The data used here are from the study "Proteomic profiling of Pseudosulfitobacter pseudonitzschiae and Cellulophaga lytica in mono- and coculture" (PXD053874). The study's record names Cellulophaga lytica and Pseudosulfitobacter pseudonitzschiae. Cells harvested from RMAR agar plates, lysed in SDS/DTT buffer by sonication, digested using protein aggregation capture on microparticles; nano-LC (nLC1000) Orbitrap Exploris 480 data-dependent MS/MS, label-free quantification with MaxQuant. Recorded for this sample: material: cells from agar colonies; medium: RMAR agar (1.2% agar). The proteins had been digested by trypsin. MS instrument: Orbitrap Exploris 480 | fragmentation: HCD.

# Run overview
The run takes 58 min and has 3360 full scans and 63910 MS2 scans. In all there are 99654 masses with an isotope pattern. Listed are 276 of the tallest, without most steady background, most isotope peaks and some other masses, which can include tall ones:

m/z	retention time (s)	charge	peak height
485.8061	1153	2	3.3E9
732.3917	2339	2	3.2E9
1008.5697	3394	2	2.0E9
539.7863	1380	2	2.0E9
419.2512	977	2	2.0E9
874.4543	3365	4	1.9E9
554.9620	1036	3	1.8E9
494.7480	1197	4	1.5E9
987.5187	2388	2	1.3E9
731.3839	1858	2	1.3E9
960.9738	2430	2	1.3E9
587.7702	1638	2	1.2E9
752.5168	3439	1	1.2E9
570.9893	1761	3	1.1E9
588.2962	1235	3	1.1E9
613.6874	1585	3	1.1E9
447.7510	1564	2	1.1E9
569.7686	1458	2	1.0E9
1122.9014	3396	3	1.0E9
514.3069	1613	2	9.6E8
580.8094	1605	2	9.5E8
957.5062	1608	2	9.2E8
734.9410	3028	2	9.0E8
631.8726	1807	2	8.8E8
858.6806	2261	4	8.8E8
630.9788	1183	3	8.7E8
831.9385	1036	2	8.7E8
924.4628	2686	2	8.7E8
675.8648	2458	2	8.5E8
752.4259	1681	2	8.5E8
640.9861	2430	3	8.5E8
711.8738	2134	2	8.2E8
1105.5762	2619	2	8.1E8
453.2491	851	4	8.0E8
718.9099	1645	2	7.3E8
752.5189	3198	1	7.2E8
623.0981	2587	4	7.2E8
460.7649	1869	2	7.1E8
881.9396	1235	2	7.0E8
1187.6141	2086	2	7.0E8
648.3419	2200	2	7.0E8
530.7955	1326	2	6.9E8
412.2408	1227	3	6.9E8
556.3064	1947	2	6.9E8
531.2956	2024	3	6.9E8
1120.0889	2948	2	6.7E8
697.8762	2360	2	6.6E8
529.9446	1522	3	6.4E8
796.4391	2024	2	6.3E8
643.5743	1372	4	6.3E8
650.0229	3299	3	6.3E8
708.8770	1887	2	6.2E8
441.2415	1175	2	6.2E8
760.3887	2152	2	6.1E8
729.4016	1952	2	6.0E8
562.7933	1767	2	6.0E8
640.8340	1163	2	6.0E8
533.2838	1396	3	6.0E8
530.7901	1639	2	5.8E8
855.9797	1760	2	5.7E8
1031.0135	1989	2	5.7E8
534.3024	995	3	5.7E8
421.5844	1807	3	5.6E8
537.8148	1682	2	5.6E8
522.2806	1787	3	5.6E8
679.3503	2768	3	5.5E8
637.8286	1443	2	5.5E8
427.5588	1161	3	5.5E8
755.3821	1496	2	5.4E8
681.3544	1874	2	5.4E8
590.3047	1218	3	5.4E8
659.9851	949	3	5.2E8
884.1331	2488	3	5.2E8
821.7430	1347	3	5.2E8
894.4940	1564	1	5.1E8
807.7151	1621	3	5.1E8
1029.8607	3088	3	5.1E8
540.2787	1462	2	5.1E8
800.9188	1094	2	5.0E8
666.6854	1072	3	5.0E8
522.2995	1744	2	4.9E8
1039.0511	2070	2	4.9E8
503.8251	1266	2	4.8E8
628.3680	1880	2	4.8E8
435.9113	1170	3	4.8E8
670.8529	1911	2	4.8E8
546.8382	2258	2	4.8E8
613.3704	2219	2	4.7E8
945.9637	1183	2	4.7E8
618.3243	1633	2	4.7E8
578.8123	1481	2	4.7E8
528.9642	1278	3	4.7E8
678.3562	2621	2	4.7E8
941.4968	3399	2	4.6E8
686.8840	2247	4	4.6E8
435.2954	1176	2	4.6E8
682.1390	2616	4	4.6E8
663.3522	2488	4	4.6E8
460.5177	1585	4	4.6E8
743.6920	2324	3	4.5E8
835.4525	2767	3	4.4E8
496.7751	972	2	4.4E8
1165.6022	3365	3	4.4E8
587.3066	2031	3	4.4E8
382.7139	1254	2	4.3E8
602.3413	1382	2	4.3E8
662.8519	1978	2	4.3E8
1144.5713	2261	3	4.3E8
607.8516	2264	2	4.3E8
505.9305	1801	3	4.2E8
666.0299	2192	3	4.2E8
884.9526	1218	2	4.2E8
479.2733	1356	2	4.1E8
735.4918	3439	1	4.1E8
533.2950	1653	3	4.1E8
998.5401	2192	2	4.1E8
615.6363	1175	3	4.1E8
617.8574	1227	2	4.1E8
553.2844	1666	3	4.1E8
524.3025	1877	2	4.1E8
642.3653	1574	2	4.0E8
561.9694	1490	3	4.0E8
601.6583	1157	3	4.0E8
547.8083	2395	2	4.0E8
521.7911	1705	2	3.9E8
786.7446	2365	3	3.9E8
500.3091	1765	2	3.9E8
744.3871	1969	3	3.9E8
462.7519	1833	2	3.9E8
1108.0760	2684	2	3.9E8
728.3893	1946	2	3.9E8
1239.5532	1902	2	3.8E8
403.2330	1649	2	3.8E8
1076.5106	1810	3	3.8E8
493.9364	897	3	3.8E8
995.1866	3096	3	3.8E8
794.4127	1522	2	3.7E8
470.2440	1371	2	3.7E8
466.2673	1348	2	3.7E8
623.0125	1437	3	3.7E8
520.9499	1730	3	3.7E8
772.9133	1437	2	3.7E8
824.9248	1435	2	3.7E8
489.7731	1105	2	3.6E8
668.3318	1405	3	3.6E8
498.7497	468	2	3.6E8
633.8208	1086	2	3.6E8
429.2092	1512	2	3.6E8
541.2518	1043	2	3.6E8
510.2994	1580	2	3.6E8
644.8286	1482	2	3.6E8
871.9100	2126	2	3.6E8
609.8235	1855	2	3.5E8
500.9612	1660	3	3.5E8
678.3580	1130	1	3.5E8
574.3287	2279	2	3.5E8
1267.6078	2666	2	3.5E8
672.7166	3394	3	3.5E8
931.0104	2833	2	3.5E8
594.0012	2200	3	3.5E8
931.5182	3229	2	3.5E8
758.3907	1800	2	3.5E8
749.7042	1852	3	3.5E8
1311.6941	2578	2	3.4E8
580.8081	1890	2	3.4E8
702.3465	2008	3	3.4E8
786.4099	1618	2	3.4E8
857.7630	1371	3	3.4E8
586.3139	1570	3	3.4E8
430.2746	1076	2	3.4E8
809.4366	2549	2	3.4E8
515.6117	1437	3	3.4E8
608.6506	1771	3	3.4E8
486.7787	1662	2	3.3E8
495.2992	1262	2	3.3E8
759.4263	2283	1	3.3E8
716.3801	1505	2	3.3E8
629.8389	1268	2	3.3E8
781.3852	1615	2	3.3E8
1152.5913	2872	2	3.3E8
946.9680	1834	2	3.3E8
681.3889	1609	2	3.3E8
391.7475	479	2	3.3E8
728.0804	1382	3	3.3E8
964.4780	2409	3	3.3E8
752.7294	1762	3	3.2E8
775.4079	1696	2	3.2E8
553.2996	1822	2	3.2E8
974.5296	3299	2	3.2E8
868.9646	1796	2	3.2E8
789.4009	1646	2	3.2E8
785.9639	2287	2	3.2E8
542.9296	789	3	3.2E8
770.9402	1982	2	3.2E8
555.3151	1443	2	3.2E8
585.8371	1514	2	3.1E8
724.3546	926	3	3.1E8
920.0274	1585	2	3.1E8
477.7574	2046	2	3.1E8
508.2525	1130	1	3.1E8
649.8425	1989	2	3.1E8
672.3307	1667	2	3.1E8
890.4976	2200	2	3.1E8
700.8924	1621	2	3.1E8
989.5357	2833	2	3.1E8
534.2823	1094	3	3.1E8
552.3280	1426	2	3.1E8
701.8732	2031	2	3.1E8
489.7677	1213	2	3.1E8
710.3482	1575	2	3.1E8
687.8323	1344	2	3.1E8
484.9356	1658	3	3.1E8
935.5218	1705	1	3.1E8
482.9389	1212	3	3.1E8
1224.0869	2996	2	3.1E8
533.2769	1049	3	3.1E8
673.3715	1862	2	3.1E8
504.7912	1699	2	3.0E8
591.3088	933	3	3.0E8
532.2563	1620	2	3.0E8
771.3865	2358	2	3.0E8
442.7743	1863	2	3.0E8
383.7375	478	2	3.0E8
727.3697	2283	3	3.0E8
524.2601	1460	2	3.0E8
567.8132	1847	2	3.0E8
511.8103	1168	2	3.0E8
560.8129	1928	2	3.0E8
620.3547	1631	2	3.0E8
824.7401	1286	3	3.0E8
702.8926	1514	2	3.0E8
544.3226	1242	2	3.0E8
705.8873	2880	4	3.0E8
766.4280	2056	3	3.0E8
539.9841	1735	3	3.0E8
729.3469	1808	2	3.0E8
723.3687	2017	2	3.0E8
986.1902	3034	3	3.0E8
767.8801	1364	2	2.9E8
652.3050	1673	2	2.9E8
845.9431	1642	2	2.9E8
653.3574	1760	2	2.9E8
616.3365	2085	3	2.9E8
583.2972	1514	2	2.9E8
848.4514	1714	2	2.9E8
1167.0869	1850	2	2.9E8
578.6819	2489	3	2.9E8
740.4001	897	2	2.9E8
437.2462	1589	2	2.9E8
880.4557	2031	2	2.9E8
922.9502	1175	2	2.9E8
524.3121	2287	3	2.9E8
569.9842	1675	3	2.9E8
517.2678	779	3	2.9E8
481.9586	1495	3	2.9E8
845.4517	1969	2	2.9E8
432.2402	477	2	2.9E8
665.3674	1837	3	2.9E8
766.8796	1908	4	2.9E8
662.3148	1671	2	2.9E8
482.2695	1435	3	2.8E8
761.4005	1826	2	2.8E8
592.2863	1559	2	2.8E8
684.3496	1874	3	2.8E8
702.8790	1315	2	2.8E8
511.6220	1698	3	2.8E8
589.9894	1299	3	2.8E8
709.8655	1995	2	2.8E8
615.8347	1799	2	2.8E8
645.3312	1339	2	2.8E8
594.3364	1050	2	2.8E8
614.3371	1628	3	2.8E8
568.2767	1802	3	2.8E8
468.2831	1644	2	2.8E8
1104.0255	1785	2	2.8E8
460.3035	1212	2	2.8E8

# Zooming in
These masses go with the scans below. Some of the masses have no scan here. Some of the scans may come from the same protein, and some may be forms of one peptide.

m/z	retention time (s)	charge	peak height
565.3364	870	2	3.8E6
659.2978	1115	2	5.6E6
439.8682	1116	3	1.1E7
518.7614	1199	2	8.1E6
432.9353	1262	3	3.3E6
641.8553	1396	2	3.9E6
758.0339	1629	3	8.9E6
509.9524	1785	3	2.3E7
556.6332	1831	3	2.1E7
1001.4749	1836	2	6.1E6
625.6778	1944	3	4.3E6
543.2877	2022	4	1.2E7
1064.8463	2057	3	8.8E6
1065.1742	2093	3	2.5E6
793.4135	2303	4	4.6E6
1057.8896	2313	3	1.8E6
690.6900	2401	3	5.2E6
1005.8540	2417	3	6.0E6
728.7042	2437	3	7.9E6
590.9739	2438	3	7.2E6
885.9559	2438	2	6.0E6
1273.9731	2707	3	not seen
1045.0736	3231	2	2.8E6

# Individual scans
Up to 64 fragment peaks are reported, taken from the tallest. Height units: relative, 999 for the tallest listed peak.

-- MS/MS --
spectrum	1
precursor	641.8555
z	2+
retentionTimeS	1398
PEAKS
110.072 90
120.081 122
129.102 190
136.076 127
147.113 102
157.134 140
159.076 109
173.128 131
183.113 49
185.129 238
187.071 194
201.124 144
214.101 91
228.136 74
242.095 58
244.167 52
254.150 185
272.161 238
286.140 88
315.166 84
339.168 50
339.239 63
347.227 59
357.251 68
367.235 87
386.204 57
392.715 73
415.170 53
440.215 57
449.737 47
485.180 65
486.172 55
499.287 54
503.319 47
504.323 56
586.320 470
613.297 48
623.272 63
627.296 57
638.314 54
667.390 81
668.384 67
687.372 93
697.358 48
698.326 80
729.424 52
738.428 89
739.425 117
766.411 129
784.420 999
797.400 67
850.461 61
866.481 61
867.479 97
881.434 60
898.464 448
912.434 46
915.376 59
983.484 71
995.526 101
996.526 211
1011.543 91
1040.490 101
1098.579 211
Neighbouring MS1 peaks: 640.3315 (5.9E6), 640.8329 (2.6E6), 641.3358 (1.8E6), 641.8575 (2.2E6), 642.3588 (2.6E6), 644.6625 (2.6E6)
Best match: LASLNPTPNLDK (prob. 99%)
Labelled peaks: y1 +K 147.113, y5 586.320, y6 +T 687.372, y7 +P 784.420, y7(2+) 392.715, y8 +N 898.464, y8(2+) 449.737, y9 +L 1011.543, y10 +S 1098.579, b2 +LA 185.129, b3 +S 272.161, b5 +LN 499.287, y1-H2O 129.102, y7-H2O 766.411, y8-NH3 881.434, b3-H2O 254.150, b4-H2O 367.235, a2 157.134, a3 244.167, int AS 159.076, int SL-CO 173.128, int SL-H2O 183.113, int SL 201.124, int LN 228.136, int SLN 315.166, int ASLN 386.204, int PNLD 440.215, int PTPNLD 638.314

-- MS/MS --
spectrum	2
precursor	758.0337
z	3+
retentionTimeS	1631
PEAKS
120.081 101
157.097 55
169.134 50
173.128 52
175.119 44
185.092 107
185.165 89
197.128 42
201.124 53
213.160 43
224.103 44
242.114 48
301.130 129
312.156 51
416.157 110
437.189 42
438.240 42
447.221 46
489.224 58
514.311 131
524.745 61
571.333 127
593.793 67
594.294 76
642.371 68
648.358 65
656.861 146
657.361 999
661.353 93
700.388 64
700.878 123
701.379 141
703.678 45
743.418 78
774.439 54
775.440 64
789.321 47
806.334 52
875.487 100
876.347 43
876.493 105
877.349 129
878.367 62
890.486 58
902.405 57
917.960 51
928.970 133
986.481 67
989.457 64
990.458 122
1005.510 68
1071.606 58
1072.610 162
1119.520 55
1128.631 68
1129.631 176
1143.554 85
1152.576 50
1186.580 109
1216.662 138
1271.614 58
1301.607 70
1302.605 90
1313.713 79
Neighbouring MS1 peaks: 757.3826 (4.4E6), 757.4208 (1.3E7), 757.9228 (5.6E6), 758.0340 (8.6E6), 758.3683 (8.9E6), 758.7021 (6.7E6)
Best match: YHDPEFIVQGEQEWPKNR (prob. 99%)
Labelled peaks: y1 +R 175.119, y4 +PKN 514.311, y5 +W 700.388, y9 1143.554, y10 +Q 1271.614, y15(2+) 928.970, y16(2+) +D 986.481, y17(3+) +H 703.678, b2 +YH 301.130, b3 +D 416.157, b6 +PEF 789.321, b7 +I 902.405, imm. F 120.081
Apparently also in the isolation window: LSPSGPVTITINGEK, charge 2, m/z 756.92; its peaks: b2 201.124, y4 447.221, y6 661.353, y7 774.439, y8 875.487, y10 1071.606, y11 1128.631

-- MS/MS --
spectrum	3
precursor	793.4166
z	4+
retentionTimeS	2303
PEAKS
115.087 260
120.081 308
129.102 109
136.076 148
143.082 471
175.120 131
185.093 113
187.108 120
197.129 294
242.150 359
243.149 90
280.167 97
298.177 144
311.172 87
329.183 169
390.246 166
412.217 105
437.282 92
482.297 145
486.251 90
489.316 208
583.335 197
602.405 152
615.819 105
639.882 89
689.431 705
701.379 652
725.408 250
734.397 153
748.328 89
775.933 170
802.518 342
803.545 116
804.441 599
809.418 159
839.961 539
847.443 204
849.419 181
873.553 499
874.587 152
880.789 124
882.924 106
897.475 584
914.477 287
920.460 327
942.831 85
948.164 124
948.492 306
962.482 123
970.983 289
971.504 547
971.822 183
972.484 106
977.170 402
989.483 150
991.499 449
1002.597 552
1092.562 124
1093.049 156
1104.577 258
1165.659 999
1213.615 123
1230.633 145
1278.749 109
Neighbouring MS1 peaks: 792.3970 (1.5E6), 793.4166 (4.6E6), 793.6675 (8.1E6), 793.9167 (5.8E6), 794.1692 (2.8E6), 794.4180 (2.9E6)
Best match: AAVSTTTINKNEFDAGTGNIYEAISIVSKR (prob. 99%)
Labelled peaks: y1 +R 175.120, y3 +SK 390.246, y4 +V 489.316, y5 +I 602.405, y6 +S 689.431, y7 +I 802.518, y8 +A 873.553, y8(2+) 437.282, y9 +E 1002.597, y10 +Y 1165.659, y10(2+) 583.335, y11 +I 1278.749, y11(2+) 639.882, y13(2+) +GN 725.408, y14(2+) +T 775.933, y15(2+) +G 804.441, y16(2+) +A 839.961, y17(2+) +D 897.475, y20(2+) +NEF 1092.562, y22(2+) +NK 1213.615, y22(3+) 809.418, y24(3+) +TI 880.789, y25(3+) +T 914.477, y26(3+) +T 948.164, y27(3+) +S 977.170, b2 +AA 143.082, b3 +V 242.150, b4 +S 329.183, b12 1230.633, b12(2+) 615.819, b4-H2O 311.172, b5-H2O 412.217, a2 115.087, int VS 187.108, imm. F 120.081, imm. Y 136.076, y26(3+) 13C 948.492
Apparently also in the isolation window: IAPSLLAADFGNLQR, charge 2, m/z 793.44; its peaks: b5 482.297, y6 734.397, y7 849.419, y8 920.460, y9 991.499, y10 1104.577

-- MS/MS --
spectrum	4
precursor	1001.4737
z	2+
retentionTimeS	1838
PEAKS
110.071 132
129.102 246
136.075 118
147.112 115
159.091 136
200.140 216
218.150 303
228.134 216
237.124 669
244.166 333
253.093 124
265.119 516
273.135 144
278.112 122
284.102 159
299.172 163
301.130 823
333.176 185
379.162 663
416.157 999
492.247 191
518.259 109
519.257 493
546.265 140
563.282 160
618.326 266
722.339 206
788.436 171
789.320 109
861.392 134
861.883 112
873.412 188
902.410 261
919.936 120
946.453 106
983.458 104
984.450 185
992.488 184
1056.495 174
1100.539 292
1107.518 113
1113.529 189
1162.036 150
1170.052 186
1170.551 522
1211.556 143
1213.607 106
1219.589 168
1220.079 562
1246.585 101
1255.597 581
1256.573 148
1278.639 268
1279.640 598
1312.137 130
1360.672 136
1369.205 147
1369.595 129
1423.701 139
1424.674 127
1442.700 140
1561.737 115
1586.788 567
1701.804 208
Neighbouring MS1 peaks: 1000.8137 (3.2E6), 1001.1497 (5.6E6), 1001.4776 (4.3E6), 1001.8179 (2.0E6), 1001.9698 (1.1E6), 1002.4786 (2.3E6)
Compared with scan 2, this peptide measures about 270.15 Da lighter. Recurring here: scan 2's b2, b3, b6 and b7. Shifted by that mass: scan 2's y4 to 244.166 (y2 here), y9 to 873.412 (y7 here).
Best match: YHDPEFIVQGEQEWPK (prob. 99%)
Labelled peaks: y1 +K 147.112, y2 +P 244.166, y7 873.412, y9 +VQ 1100.539, y10 +I 1213.607, y11 +F 1360.672, y13 +PE 1586.788, y14 +D 1701.804, y15(2+) +H 919.936, b2 +YH 301.130, b3 +D 416.157, b6 +PEF 789.320, b7 +I 902.410, b12(2+) 722.339, y1-H2O 129.102, y8-NH3 984.450, b8-H2O 983.458, a2 273.135, imm. H 110.071, imm. Y 136.075, imm. W 159.091
Apparently also in the isolation window: TYNLAVNNGENHLHGGTTGFDAVVWDAK, charge 3, m/z 1000.81; its peaks: y2 218.150, b2 265.119, y3 333.176, b3 379.162, b4 492.247, y4 519.257, b5 563.282, y5 618.326

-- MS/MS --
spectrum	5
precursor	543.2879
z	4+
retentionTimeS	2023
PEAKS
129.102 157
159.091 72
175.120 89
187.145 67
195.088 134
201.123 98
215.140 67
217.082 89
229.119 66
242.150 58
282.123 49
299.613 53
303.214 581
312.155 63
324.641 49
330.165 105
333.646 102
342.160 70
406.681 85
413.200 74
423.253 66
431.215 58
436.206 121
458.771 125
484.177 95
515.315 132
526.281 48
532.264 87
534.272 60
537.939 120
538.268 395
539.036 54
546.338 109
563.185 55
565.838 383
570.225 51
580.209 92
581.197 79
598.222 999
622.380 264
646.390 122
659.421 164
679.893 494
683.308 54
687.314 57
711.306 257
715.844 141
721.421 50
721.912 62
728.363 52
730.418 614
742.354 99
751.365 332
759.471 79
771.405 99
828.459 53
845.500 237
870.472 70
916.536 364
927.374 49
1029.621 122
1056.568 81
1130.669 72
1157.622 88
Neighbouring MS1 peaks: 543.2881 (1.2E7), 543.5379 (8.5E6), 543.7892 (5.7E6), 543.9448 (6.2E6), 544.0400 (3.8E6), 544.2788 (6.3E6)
Best match: GHSSDNITDLTIAWLKDKR (prob. 99%)
Labelled peaks: y1 +R 175.120, y2 +K 303.214, y4 +KD 546.338, y5 +L 659.421, y6 +W 845.500, y6(2+) 423.253, y7 +A 916.536, y7(2+) 458.771, y8 +I 1029.621, y8(2+) 515.315, y9 +T 1130.669, y9(2+) 565.838, y10(2+) +L 622.380, y11(2+) +D 679.893, y12(2+) +T 730.418, b2 +GH 195.088, b3 +S 282.123, b5 +SD 484.177, b6 +N 598.222, b6(2+) 299.613, b7 +I 711.306, b8(2+) +T 406.681, b9 +D 927.374, b6-H2O 580.209, b6-NH3 581.197, a6 570.225, a7 683.308, prec-NH3(4+) 539.036, int IT-CO 187.145, int DL-CO 201.123, int IT 215.140, int TD 217.082, int DL 229.119, int ITD-H2O 312.155, int ITD 330.165, int TDLT 431.215, imm. W 159.091

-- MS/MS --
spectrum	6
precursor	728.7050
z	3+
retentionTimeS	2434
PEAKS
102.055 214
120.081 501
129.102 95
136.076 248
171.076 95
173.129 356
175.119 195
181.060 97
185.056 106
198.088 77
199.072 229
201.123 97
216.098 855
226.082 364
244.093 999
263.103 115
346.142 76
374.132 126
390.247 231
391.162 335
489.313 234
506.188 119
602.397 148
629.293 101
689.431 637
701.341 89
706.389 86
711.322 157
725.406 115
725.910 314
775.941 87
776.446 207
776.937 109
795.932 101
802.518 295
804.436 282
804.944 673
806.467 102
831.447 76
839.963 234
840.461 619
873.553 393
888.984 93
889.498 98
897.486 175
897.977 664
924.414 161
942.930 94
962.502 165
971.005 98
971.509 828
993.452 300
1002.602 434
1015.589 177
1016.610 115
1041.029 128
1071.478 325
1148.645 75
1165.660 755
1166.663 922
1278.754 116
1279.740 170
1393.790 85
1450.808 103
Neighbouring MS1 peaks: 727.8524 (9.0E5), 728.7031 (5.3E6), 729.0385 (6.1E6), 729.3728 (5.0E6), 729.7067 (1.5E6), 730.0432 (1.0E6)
Against scan 3, this peptide measures about 986.54 Da lighter. The peaks in common include that scan's y9, y10, y11, y13(2+), y14(2+), y15(2+), y16(2+) and y17(2+). Shifted by that mass: scan 3's b12 to 244.093 (b2 here).
Best match: NEFDAGTGNIYEAISIVSKR (prob. 99%)
Labelled peaks: y1 +R 175.119, y3 +SK 390.247, y4 +V 489.313, y5 +I 602.397, y6 +S 689.431, y7 +I 802.518, y8 +A 873.553, y9 +E 1002.602, y10 +Y 1165.660, y11 +I 1278.754, y13(2+) +GN 725.406, y14(2+) +T 775.941, y15(2+) +G 804.436, y16(2+) +A 839.963, y17(2+) +D 897.486, y18(2+) +F 971.005, b2 +NE 244.093, b3 +F 391.162, b4 +D 506.188, y10-NH3 1148.645, y15-NH3(2+) 795.932, y16-NH3(2+) 831.447, y18-NH3(2+) 962.502, b2-H2O 226.082, b3-NH3 374.132, a2 216.098, int IS-CO 173.129, int IS 201.123, int FD 263.103, imm. E 102.055, imm. F 120.081, imm. Y 136.076, y10 13C 1166.663

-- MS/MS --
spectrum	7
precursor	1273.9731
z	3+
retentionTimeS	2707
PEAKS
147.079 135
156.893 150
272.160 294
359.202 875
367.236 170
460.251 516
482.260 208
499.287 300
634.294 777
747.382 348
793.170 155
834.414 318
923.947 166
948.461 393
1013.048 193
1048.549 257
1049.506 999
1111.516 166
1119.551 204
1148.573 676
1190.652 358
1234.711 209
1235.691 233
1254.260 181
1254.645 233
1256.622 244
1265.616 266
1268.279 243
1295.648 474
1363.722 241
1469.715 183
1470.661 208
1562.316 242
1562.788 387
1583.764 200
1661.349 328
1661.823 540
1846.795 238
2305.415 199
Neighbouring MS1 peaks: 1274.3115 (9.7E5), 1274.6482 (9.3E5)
Best match: LASLNPTPNLDKIANEGIIFDNC[+71.0371]FVTNSIC[+71.0371]TPSR (prob. 90%)
Labelled peaks: y3 +PSR 359.202, y4 +T 460.251, y5 +C[+71.0371] 634.294, y6 +I 747.382, y7 +S 834.414, y8 +N 948.461, y9 +T 1049.506, y10 +V 1148.573, y11 +F 1295.648, b3 +LAS 272.160, b5 +LN 499.287, b4-H2O 367.236, b5-NH3 482.260

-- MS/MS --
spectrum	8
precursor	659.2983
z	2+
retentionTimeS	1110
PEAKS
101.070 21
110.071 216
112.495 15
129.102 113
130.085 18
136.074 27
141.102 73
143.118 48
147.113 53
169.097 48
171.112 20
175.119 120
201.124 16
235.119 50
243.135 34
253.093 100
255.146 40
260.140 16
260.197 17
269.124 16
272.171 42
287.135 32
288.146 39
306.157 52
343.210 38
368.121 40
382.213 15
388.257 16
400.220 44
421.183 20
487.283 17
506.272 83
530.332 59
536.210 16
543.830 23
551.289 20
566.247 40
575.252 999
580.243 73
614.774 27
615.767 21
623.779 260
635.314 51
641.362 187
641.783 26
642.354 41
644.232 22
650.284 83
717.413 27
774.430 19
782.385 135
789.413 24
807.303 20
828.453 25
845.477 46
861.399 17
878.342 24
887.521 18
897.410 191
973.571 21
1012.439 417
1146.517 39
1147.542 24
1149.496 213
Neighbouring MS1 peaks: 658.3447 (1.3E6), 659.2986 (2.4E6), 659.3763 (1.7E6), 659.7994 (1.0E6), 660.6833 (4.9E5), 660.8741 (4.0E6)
Best match: APHDDFEYAPR (prob. 99%)
Labelled peaks: y1 +R 175.119, y2 +P 272.171, y3 +A 343.210, y4 +Y 506.272, y5 +E 635.314, y6 +F 782.385, y7 +D 897.410, y8 +D 1012.439, y9 +H 1149.496, y9(2+) 575.252, y10(2+) +P 623.779, b2 +AP 169.097, b3 +H 306.157, b4 +D 421.183, b5 +D 536.210, y2-NH3 255.146, y9-H2O(2+) 566.247, y10-H2O(2+) 614.774, b3-H2O 288.146, a2 141.102, int PH 235.119, int HD 253.093, int HDD 368.121, imm. H 110.071, imm. Y 136.074

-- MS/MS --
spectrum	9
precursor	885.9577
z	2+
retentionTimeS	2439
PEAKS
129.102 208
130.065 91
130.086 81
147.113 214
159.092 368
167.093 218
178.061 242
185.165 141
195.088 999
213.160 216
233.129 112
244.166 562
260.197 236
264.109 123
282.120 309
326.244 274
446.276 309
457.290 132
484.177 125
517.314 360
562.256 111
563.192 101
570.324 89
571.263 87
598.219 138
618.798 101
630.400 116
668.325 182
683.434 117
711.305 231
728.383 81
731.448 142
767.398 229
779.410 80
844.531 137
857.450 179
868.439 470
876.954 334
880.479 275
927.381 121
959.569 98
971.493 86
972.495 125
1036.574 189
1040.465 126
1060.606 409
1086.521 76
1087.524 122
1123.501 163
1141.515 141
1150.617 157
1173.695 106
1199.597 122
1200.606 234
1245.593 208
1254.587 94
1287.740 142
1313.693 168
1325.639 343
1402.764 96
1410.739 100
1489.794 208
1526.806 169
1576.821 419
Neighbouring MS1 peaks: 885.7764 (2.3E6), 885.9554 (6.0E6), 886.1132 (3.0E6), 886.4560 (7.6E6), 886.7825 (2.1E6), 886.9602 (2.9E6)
Against scan 5, the neutral mass is about 399.22 Da lighter. Recurring here: that scan's b2, b3, b5, b6, b7 and b9. Shifted by that mass: scan 5's y4 to 147.113 (y1 here), y5 to 260.197 (y2 here), y6 to 446.276 (y3 here), y7 to 517.314 (y4 here), y8 to 630.400 (y5 here).
Best match: GHSSDNITDLTIAWLK (prob. 99%)
Labelled peaks: y1 +K 147.113, y2 +L 260.197, y3 +W 446.276, y4 +A 517.314, y5 +I 630.400, y6 +T 731.448, y7 +L 844.531, y8 +D 959.569, y9 +T 1060.606, y10 +I 1173.695, y11 +N 1287.740, y12 +D 1402.764, y13 +S 1489.794, y14 +S 1576.821, y15(2+) +H 857.450, b2 +GH 195.088, b3 +S 282.120, b5 +SD 484.177, b6 +N 598.219, b7 +I 711.305, b9 +TD 927.381, b10 +L 1040.465, b11 +T 1141.515, b11(2+) 571.263, b12 +I 1254.587, b13 +A 1325.639, y1-H2O 129.102, y1-NH3 130.086, b3-H2O 264.109, b11-H2O 1123.501, b11-H2O(2+) 562.256, b12-H2O(2+) 618.798, a2 167.093, prec-H2O(2+) 876.954, imm. W 159.092

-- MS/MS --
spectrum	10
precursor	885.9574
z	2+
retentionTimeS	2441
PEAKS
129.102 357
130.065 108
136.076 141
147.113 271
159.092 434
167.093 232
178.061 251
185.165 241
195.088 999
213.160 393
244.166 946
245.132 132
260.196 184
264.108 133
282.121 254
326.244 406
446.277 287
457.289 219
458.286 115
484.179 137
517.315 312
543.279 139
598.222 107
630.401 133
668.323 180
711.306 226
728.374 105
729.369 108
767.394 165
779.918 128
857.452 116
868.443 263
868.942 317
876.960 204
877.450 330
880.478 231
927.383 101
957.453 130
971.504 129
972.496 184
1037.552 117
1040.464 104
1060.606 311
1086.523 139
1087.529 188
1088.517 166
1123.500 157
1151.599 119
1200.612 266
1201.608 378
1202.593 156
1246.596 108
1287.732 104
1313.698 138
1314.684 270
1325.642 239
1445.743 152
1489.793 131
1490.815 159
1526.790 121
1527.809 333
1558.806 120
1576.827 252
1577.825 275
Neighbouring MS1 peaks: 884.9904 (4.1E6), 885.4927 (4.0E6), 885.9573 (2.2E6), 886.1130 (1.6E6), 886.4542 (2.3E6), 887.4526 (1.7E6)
The same precursor as scan 9 and at about the same time. The peaks in common include scan 9's y3, y4, y5, y9, y11, y13, y14 and y15(2+).
Best match: GHSSDNITDLTIAWLK (prob. 99%)
Labelled peaks: y1 +K 147.113, y2 +L 260.196, y3 +W 446.277, y4 +A 517.315, y5 +I 630.401, y9 1060.606, y11 +NI 1287.732, y13 +SD 1489.793, y14 +S 1576.827, y15(2+) +H 857.452, b2 +GH 195.088, b3 +S 282.121, b5 +SD 484.179, b6 +N 598.222, b7 +I 711.306, b9 +TD 927.383, b10 +L 1040.464, b13 +TIA 1325.642, y1-H2O 129.102, y14-H2O 1558.806, y14-H2O(2+) 779.918, b3-H2O 264.108, b11-H2O 1123.500, a2 167.093, prec-NH3(2+) 877.450, imm. W 159.092, y14 13C 1577.825
Apparently also in the isolation window: VILMILDGWGKSPDPK, charge 2, m/z 884.99; its peaks: b2 213.160, y2 244.166, b3 326.244, b4 457.289, y5 543.279, y10 1086.523

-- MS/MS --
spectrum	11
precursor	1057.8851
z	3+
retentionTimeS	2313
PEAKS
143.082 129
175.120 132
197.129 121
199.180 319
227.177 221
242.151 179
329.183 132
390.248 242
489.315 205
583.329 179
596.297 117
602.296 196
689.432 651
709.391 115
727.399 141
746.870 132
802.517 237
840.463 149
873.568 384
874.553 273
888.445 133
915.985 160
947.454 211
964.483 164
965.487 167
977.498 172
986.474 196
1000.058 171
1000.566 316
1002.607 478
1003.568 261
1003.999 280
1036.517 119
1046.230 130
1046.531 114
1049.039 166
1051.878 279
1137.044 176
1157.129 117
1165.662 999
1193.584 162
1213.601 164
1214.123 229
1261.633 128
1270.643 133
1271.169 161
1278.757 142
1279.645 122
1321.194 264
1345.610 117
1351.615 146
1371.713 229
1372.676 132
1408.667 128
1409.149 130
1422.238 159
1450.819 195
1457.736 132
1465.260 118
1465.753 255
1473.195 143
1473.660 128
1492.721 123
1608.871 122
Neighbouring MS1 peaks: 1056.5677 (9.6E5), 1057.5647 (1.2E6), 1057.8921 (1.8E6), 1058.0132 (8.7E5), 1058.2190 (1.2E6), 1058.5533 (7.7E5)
Against scan 3, the neutral mass is about 1.00 Da heavier. Recurring here: that scan's y4, y6, y7, y8, y9, y10, y10(2+) and y11. Shifted by that mass, divided by the ion's charge: that scan's y16(2+) to 840.463, y22(2+) to 1214.123, y27(3+) to 977.498.
Best match: AAVSTTTINKNEFDAGTGN[Deamidated]IYEAISIVSKR (prob. 95%)
Labelled peaks: y1 +R 175.120, y3 +SK 390.248, y4 +V 489.315, y6 +SI 689.432, y7 +I 802.517, y8 +A 873.568, y9 +E 1002.607, y10 +Y 1165.662, y10(2+) 583.329, y11 +I 1278.757, y13 +GN[Deamidated] 1450.819, y15 +GT 1608.871, y16(2+) +A 840.463, y22(2+) 1214.123, y23(2+) +I 1270.643, y24(2+) +T 1321.194, y25(2+) +T 1371.713, y26(2+) +T 1422.238, y27(2+) +S 1465.753, y27(3+) 977.498, b2 +AA 143.082, b3 +V 242.151, b4 +S 329.183, b14 1492.721, b14(2+) 746.870, b19(2+) 947.454, b20(2+) +I 1003.999, y23-H2O(2+) 1261.633, b8-H2O 727.399, b12-NH3 1213.601, prec-H2O(3+) 1051.878

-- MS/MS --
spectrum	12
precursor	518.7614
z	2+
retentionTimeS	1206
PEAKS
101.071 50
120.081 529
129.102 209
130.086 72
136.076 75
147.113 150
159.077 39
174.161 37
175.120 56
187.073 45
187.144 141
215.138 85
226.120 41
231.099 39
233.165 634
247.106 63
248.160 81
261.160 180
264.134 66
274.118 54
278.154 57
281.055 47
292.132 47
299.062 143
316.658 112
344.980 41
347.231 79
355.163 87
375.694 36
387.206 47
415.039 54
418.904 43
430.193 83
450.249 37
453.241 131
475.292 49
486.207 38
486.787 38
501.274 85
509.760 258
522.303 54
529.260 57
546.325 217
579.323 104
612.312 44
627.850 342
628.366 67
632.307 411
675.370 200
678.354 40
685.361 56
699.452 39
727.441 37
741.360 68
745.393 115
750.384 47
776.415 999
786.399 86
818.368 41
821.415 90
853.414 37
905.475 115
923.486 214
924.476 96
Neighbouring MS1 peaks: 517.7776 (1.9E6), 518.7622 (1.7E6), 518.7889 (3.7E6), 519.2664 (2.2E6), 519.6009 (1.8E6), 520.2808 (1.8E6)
Best match: QYLPQEMK (prob. 99%)
Labelled peaks: y1 +K 147.113, y2 +M 278.154, y5 +PQE 632.307, y5(2+) 316.658, y6 +L 745.393, b2 +QY 292.132, y1-H2O 129.102, y1-NH3 130.086, b2-H2O 274.118, b3-H2O 387.206, b5-H2O 612.312, b6-H2O 741.360, a1 101.071, a2 264.134, prec-H2O(2+) 509.760, int PQE 355.163, imm. Y 136.076
Apparently also in the isolation window: LFTEAQVTK, charge 2, m/z 518.79; its peaks: y2 248.160, b2 261.160, y3 347.231, y4 475.292, y5 546.325, y6 675.370, y7 776.415, y8 923.486

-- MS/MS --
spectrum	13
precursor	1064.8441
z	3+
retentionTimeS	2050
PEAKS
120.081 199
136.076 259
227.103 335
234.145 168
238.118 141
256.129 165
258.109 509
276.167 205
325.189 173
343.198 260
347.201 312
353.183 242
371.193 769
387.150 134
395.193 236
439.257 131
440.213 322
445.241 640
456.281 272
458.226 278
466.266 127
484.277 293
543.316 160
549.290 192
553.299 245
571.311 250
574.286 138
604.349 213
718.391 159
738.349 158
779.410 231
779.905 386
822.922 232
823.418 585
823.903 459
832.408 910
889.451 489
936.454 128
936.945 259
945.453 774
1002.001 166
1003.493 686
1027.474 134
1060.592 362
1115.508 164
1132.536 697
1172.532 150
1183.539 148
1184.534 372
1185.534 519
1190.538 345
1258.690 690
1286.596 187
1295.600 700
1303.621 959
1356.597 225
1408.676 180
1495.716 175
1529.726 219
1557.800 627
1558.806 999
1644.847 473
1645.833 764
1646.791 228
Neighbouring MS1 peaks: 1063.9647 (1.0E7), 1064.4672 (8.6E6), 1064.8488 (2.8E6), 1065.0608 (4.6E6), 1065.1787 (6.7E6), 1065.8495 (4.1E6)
Best match: YKDYLENTYIPEPASLYENGNNGSIATR (prob. 99%)
Labelled peaks: y2 +TR 276.167, y3 +A 347.201, y7 718.391, y9 +GN 889.451, y10 +N 1003.493, y11 +E 1132.536, y12 +Y 1295.600, y13 +L 1408.676, y14 +S 1495.716, y16(2+) +PA 832.408, y18(2+) +PE 945.453, y19(2+) +I 1002.001, b8 1027.474, b9 +Y 1190.538, b10 +I 1303.621, b12 +PE 1529.726, y11-NH3 1115.508, y16-NH3 1646.791, y18-H2O(2+) 936.454, y18-NH3(2+) 936.945, b9-H2O 1172.532, b10-NH3 1286.596, int PE 227.103, int PAS-H2O 238.118, int PAS 256.129, int PEPA 395.193, int LENT 458.226, imm. Y 136.076
Apparently also in the isolation window: EGALISPSDPTPLTTVSDISK, charge 2, m/z 1064.56; its peaks: y2 234.145, b3 258.109, b4 371.193, b5 484.277, y5 549.290, b6 571.311, y10 1060.592, y12 1258.690, y15 1557.800

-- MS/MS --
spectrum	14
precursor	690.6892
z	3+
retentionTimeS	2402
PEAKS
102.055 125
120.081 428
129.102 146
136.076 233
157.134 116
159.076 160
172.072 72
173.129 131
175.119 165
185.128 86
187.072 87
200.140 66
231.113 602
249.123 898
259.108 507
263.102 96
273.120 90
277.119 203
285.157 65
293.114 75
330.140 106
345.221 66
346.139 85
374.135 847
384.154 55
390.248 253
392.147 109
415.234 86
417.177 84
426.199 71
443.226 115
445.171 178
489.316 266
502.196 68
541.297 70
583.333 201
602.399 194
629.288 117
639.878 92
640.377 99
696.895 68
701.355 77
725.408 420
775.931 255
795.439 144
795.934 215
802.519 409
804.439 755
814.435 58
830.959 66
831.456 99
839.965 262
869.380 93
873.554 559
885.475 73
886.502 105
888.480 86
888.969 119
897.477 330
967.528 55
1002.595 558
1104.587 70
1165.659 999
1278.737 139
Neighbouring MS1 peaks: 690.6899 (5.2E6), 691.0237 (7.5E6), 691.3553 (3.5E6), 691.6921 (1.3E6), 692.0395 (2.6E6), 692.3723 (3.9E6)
Relative to scan 6, this peptide measures about 114.05 Da lighter. Recurring here: scan 6's y9, y10, y11, y13(2+), y14(2+), y15(2+), y16(2+) and y17(2+). Moved by the same mass: scan 6's b3 to 277.119 (b2 here), b4 to 392.147 (b3 here).
Best match: EFDAGTGNIYEAISIVSKR (prob. 99%)
Labelled peaks: y1 +R 175.119, y3 +SK 390.248, y4 +V 489.316, y5 +I 602.399, y6(2+) +S 345.221, y7 +I 802.519, y8 +A 873.554, y9 +E 1002.595, y10 +Y 1165.659, y10(2+) 583.333, y11 +I 1278.737, y11(2+) 639.878, y12(2+) +N 696.895, y13(2+) +G 725.408, y14(2+) +T 775.931, y15(2+) +G 804.439, y16(2+) +A 839.965, y17(2+) +D 897.477, b2 +EF 277.119, b3 +D 392.147, y15-H2O(2+) 795.439, y15-NH3(2+) 795.934, y16-H2O(2+) 830.959, y16-NH3(2+) 831.456, y17-H2O(2+) 888.480, y17-NH3(2+) 888.969, b2-H2O 259.108, b3-H2O 374.135, b4-H2O 445.171, b5-H2O 502.196, a1 102.055, a2 249.123, int AI-CO 157.134, int GT 159.076, int GN 172.072, int AI 185.128, int DA 187.072, int FD 263.102, int TGN 273.120, int GNI 285.157, int YE 293.114, int GTGN 330.140, imm. F 120.081, imm. Y 136.076, y11(2+) 13C 640.377

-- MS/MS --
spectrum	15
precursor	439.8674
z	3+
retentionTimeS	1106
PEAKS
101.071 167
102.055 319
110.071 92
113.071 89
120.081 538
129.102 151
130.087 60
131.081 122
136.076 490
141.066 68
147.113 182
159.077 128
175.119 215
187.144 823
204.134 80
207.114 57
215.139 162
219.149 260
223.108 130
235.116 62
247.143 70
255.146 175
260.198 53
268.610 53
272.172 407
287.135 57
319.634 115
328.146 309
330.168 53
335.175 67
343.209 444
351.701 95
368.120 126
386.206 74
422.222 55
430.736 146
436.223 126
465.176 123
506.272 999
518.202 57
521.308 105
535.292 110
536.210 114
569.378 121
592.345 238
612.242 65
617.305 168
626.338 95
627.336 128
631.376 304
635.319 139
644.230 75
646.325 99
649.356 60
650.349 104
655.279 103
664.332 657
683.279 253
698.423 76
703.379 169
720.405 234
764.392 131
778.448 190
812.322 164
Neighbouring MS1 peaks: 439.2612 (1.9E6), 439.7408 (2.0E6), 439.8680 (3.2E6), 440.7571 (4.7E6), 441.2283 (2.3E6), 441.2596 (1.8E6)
Same neutral mass as scan 8, at another charge and at about the same time. Shared peaks include scan 8's b5, y1, y2, y3, y4 and y5.
Best match: APHDDFEYAPR (prob. 99%)
Labelled peaks: y1 +R 175.119, y2 +P 272.172, y3 +A 343.209, y4 +Y 506.272, y5 +E 635.319, b5 536.210, b5(2+) 268.610, b6 +F 683.279, b7 +E 812.322, y2-NH3 255.146, y5-H2O 617.305, b5-H2O 518.202, int HDD 368.120, int PHDD 465.176, int PHDDF 612.242, imm. E 102.055, imm. H 110.071, imm. F 120.081, imm. Y 136.076

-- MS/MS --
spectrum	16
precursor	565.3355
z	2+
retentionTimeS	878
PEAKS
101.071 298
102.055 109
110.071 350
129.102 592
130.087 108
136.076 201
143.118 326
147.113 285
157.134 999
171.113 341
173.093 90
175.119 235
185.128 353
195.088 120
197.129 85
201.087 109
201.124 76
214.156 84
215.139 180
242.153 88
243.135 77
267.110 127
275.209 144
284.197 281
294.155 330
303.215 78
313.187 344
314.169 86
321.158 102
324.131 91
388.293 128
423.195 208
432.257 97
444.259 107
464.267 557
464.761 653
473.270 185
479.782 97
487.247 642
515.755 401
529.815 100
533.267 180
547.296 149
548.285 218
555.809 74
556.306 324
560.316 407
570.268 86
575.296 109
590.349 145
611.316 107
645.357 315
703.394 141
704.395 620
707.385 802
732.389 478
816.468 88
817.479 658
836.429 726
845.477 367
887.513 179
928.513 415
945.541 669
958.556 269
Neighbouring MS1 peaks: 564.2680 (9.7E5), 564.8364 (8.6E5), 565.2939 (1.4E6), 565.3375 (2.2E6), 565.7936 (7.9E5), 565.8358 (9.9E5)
Best match: AIQINSDIKK (prob. 99%)
Labelled peaks: y1 +K 147.113, y2 +K 275.209, y3 +I 388.293, y5 +SD 590.349, y6 +N 704.395, y7 +I 817.479, y8 +Q 945.541, y8(2+) 473.270, y9(2+) +I 529.815, b2 +AI 185.128, b3 +Q 313.187, y1-H2O 129.102, y1-NH3 130.087, y8-NH3 928.513, y8-H2O(2+) 464.267, y8-NH3(2+) 464.761, a2 157.134, imm. Q 101.071

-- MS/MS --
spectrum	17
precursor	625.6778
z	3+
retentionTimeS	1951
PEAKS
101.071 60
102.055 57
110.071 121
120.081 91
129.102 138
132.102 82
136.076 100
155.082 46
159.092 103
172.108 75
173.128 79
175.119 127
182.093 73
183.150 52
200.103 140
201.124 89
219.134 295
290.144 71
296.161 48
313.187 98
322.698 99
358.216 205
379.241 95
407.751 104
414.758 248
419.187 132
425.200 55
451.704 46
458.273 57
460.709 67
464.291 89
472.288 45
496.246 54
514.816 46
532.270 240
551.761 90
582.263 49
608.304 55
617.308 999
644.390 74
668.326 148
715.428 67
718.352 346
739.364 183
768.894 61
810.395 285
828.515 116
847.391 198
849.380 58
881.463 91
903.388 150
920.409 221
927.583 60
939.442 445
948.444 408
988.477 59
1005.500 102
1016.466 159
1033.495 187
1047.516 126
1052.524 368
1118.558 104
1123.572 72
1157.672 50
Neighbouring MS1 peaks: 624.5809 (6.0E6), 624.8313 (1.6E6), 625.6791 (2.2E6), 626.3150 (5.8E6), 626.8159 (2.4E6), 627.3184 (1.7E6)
Best match: LPKPHALAVTEWLEDR (prob. 99%)
Labelled peaks: y1 +R 175.119, y2 +D 290.144, y3 +E 419.187, y4 +L 532.270, y5 +W 718.352, y6 +E 847.391, y7 +T 948.444, y8 +V 1047.516, y9 +A 1118.558, y13(2+) 768.894, y15(2+) +PK 881.463, b6 644.390, b6(2+) 322.698, b7(2+) +L 379.241, b8 +A 828.515, b8(2+) 414.758, b9 +V 927.583, b9(2+) 464.291, b10(2+) +T 514.816, b11 +E 1157.672, a2 183.150, imm. E 102.055, imm. H 110.071, imm. W 159.092

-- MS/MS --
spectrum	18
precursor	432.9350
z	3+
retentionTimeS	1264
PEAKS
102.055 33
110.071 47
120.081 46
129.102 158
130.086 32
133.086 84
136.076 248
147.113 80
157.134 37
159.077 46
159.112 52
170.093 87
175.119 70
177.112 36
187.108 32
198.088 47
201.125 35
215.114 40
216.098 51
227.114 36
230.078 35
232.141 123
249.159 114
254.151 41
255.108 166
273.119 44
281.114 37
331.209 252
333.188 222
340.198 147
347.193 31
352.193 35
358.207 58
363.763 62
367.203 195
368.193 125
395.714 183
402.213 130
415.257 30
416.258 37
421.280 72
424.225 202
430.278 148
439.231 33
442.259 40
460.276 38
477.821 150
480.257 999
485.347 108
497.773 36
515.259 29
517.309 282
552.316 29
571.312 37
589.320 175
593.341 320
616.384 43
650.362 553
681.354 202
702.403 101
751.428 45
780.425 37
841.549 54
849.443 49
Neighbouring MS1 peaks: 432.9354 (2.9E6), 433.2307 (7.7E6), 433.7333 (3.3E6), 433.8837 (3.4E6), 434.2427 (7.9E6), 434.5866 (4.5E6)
Best match: NDIIDLKPIKK (prob. 90%)
Labelled peaks: y1 +K 147.113, y4 +PIK 485.347, y6(2+) +LK 363.763, y7 +D 841.549, y7(2+) 421.280, y8(2+) +I 477.821, b2 +ND 230.078, y1-H2O 129.102, y1-NH3 130.086
Apparently also in the isolation window: LTHSLEVSVVGR, charge 3, m/z 432.92; its peaks: y1 175.119, y2 232.141, y3 331.209, y4 430.278, b4 439.231, y5 517.309, b5 552.316, b6 681.354, b7 780.425

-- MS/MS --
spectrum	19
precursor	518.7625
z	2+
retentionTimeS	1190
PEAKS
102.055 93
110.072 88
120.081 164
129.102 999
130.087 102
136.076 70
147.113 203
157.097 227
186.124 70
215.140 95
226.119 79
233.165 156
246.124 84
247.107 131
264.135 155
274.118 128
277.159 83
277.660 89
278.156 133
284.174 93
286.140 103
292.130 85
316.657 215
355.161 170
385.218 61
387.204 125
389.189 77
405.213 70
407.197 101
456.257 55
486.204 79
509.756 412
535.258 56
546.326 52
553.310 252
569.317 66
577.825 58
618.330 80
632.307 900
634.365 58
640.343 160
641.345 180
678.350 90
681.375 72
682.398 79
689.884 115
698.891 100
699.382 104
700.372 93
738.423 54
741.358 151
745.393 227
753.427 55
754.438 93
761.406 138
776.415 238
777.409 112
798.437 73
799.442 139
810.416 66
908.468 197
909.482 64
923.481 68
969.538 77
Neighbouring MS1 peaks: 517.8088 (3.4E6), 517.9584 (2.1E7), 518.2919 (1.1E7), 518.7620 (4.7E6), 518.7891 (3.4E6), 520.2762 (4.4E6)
The same precursor as scan 12 and at about the same time. The peaks in common include scan 12's b2, y1, y2, y5, y5(2+) and y6.
Best match: QYLPQEMK (prob. 99%)
Labelled peaks: y1 +K 147.113, y2 +M 278.156, y3 +E 407.197, y4 +Q 535.258, y5 +P 632.307, y5(2+) 316.657, y6 +L 745.393, y7 +Y 908.468, b2 +QY 292.130, b3 +L 405.213, y1-H2O 129.102, y1-NH3 130.087, y3-H2O 389.189, b2-H2O 274.118, b3-H2O 387.204, b6-H2O 741.358, a2 264.135, prec-H2O(2+) 509.756, int PQE 355.161, int PQEM 486.204, imm. E 102.055, imm. Y 136.076
Apparently also in the isolation window: GVEIGKDVLSPATHK, charge 3, m/z 517.62; its peaks: b2 157.097, y2 284.174, b3 286.140, y3 385.218, y4 456.257, y5 553.310, y6 640.343, y7 753.427, b8 798.437

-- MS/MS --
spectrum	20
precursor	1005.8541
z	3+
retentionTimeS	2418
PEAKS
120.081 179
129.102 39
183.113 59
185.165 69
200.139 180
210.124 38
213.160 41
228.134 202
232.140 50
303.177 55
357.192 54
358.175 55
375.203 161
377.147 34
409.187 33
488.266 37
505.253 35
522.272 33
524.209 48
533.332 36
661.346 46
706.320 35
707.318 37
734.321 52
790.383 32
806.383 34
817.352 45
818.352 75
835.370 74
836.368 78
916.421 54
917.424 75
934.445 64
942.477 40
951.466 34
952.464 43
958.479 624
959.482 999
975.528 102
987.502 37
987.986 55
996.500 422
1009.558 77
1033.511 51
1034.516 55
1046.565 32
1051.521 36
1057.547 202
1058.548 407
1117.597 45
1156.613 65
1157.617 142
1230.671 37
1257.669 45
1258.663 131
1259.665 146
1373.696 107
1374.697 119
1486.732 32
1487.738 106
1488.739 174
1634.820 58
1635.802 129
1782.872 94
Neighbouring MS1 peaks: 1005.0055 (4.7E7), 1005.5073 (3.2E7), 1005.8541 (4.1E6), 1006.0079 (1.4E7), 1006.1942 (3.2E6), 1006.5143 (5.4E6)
Best match: AAVSTTTINKNEFDAGTGNIYEAISIVSK at M+1 (prob. 50%) or none of these (prob. 50%)
Labelled peaks: y5 533.332, y9 1009.558, y1-H2O 129.102, imm. F 120.081

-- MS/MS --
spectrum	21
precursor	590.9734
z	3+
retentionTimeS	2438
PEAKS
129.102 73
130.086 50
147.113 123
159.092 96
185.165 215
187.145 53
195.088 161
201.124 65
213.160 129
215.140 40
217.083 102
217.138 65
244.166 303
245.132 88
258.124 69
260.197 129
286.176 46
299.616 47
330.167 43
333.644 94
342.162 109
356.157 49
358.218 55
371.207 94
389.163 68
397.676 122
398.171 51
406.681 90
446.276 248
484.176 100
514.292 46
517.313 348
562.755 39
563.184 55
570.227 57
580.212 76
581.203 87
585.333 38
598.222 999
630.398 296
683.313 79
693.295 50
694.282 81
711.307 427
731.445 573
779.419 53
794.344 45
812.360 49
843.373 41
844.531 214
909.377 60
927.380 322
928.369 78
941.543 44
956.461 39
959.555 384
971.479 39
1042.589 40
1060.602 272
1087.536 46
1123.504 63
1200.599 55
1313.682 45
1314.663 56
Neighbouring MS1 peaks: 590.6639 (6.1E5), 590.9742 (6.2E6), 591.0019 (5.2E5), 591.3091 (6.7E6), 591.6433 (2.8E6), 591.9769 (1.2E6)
Same neutral mass as scan 10, at another charge and at about the same time. The peaks in common include that scan's b7, b9, y1, y2, y3, y4, y5 and y9.
Best match: GHSSDNITDLTIAWLK (prob. 99%)
Labelled peaks: y1 +K 147.113, y2 +L 260.197, y3 +W 446.276, y4 +A 517.313, y5 +I 630.398, y6 +T 731.445, y7 +L 844.531, y8 +D 959.555, y9 +T 1060.602, b2 +GH 195.088, b5 +SSD 484.176, b6 +N 598.222, b6(2+) 299.616, b7 +I 711.307, b7(2+) 356.157, b8 +T 812.360, b8(2+) 406.681, b9 +D 927.380, y1-H2O 129.102, y1-NH3 130.086, y8-H2O 941.543, y9-H2O 1042.589, b6-H2O 580.212, b7-H2O 693.295, b7-NH3 694.282, b8-H2O 794.344, b8-H2O(2+) 397.676, b8-NH3(2+) 398.171, b9-H2O 909.377, b11-H2O 1123.504, a6 570.227, a7 683.313, int IT-CO 187.145, int IT 215.140, int TD 217.083, int AW 258.124, int TIA 286.176, int ITD 330.167, int IAW 371.207, imm. W 159.092

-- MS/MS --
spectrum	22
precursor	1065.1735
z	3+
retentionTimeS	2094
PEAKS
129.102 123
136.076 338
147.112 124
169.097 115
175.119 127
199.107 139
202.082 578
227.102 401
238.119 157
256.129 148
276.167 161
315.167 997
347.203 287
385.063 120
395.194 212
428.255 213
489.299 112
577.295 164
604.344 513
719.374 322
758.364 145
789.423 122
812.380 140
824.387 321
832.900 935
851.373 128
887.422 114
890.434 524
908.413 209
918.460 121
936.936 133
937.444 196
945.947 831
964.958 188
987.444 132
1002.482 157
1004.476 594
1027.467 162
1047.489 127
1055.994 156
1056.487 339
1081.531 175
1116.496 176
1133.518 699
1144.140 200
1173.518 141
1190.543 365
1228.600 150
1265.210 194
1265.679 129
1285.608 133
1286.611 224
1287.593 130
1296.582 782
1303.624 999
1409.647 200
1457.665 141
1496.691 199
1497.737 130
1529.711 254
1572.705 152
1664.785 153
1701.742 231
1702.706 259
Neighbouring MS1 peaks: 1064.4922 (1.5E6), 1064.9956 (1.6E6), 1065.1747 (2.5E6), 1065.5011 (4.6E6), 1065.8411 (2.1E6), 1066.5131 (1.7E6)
Relative to scan 13, the neutral mass is about 0.99 Da heavier. Recurring here: scan 13's b8, b9, b10, b12, y2 and y3. Shifted by that mass: scan 13's y7 to 719.374, y9 to 890.434, y10 to 1004.476, y11 to 1133.518, y12 to 1296.582.
Best match: YKDYLENTYIPEPASLYENGNN[Deamidated]GSIATR (prob. 98%)
Labelled peaks: y1 +R 175.119, y2 +T 276.167, y3 +A 347.203, y6 +GSI 604.344, y7 +N[Deamidated] 719.374, y9 +GN 890.434, y10 +N 1004.476, y11 +E 1133.518, y12 +Y 1296.582, y13 +L 1409.647, y14 +S 1496.691, y16 +PA 1664.785, y16(2+) 832.900, y18(2+) +PE 945.947, y19(2+) +I 1002.482, b6 812.380, b8 +NT 1027.467, b9 +Y 1190.543, b10 +I 1303.624, b12 +PE 1529.711, y10-NH3 987.444, y11-NH3 1116.496, y16-NH3(2+) 824.387, y18-H2O(2+) 936.936, y18-NH3(2+) 937.444, b7-H2O 908.413, b9-NH3 1173.518, b10-H2O 1285.608, b10-NH3 1286.611, int PA 169.097, int PE-CO 199.107, int PE 227.102, int PAS-H2O 238.119, int PAS 256.129, int PEPA 395.194, imm. Y 136.076

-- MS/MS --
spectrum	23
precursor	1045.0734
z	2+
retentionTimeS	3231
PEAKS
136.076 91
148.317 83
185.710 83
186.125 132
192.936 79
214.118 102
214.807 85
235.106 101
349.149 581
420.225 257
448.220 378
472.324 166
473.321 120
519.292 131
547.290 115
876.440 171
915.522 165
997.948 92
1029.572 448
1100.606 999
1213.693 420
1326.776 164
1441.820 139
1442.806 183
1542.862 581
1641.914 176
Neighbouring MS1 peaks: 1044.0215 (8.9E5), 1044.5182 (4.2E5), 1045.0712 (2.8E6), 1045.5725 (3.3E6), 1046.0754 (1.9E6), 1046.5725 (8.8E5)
Best match: YANVVTDLIANTNIDAILR (prob. 99%)
Labelled peaks: y4 472.324, y8 915.522, y9 +N 1029.572, y10 +A 1100.606, y11 +I 1213.693, y12 +L 1326.776, y13 +D 1441.820, y14 +T 1542.862, y15 +V 1641.914, b2 +YA 235.106, b3 +N 349.149, b4 +V 448.220, b5 +V 547.290, b8 +TDL 876.440, a4 420.225, a5 519.292, int NV-CO 186.125, int NV 214.118, imm. Y 136.076

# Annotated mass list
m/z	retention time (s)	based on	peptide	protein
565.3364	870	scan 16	AIQINSDIKK	RNA polymerase Rpb6 (F0RF92)
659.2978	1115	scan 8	APHDDFEYAPR	Sulfatase (F0R9F7)
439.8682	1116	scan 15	APHDDFEYAPR	Sulfatase (F0R9F7)
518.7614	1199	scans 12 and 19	QYLPQEMK	Sulfatase (F0R9F7)
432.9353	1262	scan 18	NDIIDLKPIKK	Zeaxanthin epoxidase (F0RIQ4)
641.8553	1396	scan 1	LASLNPTPNLDK	Sulfatase (F0R9F7)
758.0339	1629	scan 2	YHDPEFIVQGEQEWPKNR	Sulfatase (F0R9F7)
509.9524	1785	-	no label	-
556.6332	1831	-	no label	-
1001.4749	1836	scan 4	YHDPEFIVQGEQEWPK	Sulfatase (F0R9F7)
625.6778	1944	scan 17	LPKPHALAVTEWLEDR	RNA polymerase Rpb6 (F0RF92)
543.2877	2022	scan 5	GHSSDNITDLTIAWLKDKR	Sulfatase (F0R9F7)
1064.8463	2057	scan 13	YKDYLENTYIPEPASLYENGNNGSIATR	Sulfatase (F0R9F7)
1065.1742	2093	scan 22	YKDYLENTYIPEPASLYENGNN[Deamidated]GSIATR	Sulfatase (F0R9F7)
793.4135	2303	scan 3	AAVSTTTINKNEFDAGTGNIYEAISIVSKR	RNA polymerase Rpb6 (F0RF92)
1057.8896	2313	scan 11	AAVSTTTINKNEFDAGTGN[Deamidated]IYEAISIVSKR	RNA polymerase Rpb6 (F0RF92)
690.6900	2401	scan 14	EFDAGTGNIYEAISIVSKR	RNA polymerase Rpb6 (F0RF92)
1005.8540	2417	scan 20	AAVSTTTINKNEFDAGTGNIYEAISIVSK at M+1 (uncertain)	RNA polymerase Rpb6 (F0RF92), if the peptide is right
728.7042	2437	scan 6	NEFDAGTGNIYEAISIVSKR	RNA polymerase Rpb6 (F0RF92)
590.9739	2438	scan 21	GHSSDNITDLTIAWLK	Sulfatase (F0R9F7)
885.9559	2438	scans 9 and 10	GHSSDNITDLTIAWLK	Sulfatase (F0R9F7)
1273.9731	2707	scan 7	LASLNPTPNLDKIANEGIIFDNC[+71.0371]FVTNSIC[+71.0371]TPSR	Sulfatase (F0R9F7)
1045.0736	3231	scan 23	YANVVTDLIANTNIDAILR	Zeaxanthin epoxidase (F0RIQ4)

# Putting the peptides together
- Scans 1, 2, 4, 5, 7, 8, 9, 10, 12, 13, 15, 19, 21 and 22: 9 peptides of Sulfatase (Celly_0444, F0R9F7). These scans cover residues 53-86, 112-119, 152-169, 174-192 and 206-244 of its 552 residues.
- Scans 3, 6, 11, 14, 16 and 17: 5 peptides of RNA polymerase Rpb6 (Celly_3292, F0RF92). These scans cover residues 11-50 and 85-100 of its 110 residues. Scan 20 may belong here too.
- Scans 18 and 23: 2 peptides of Zeaxanthin epoxidase (Celly_2581, F0RIQ4). These scans cover residues 242-271 of its 377 residues.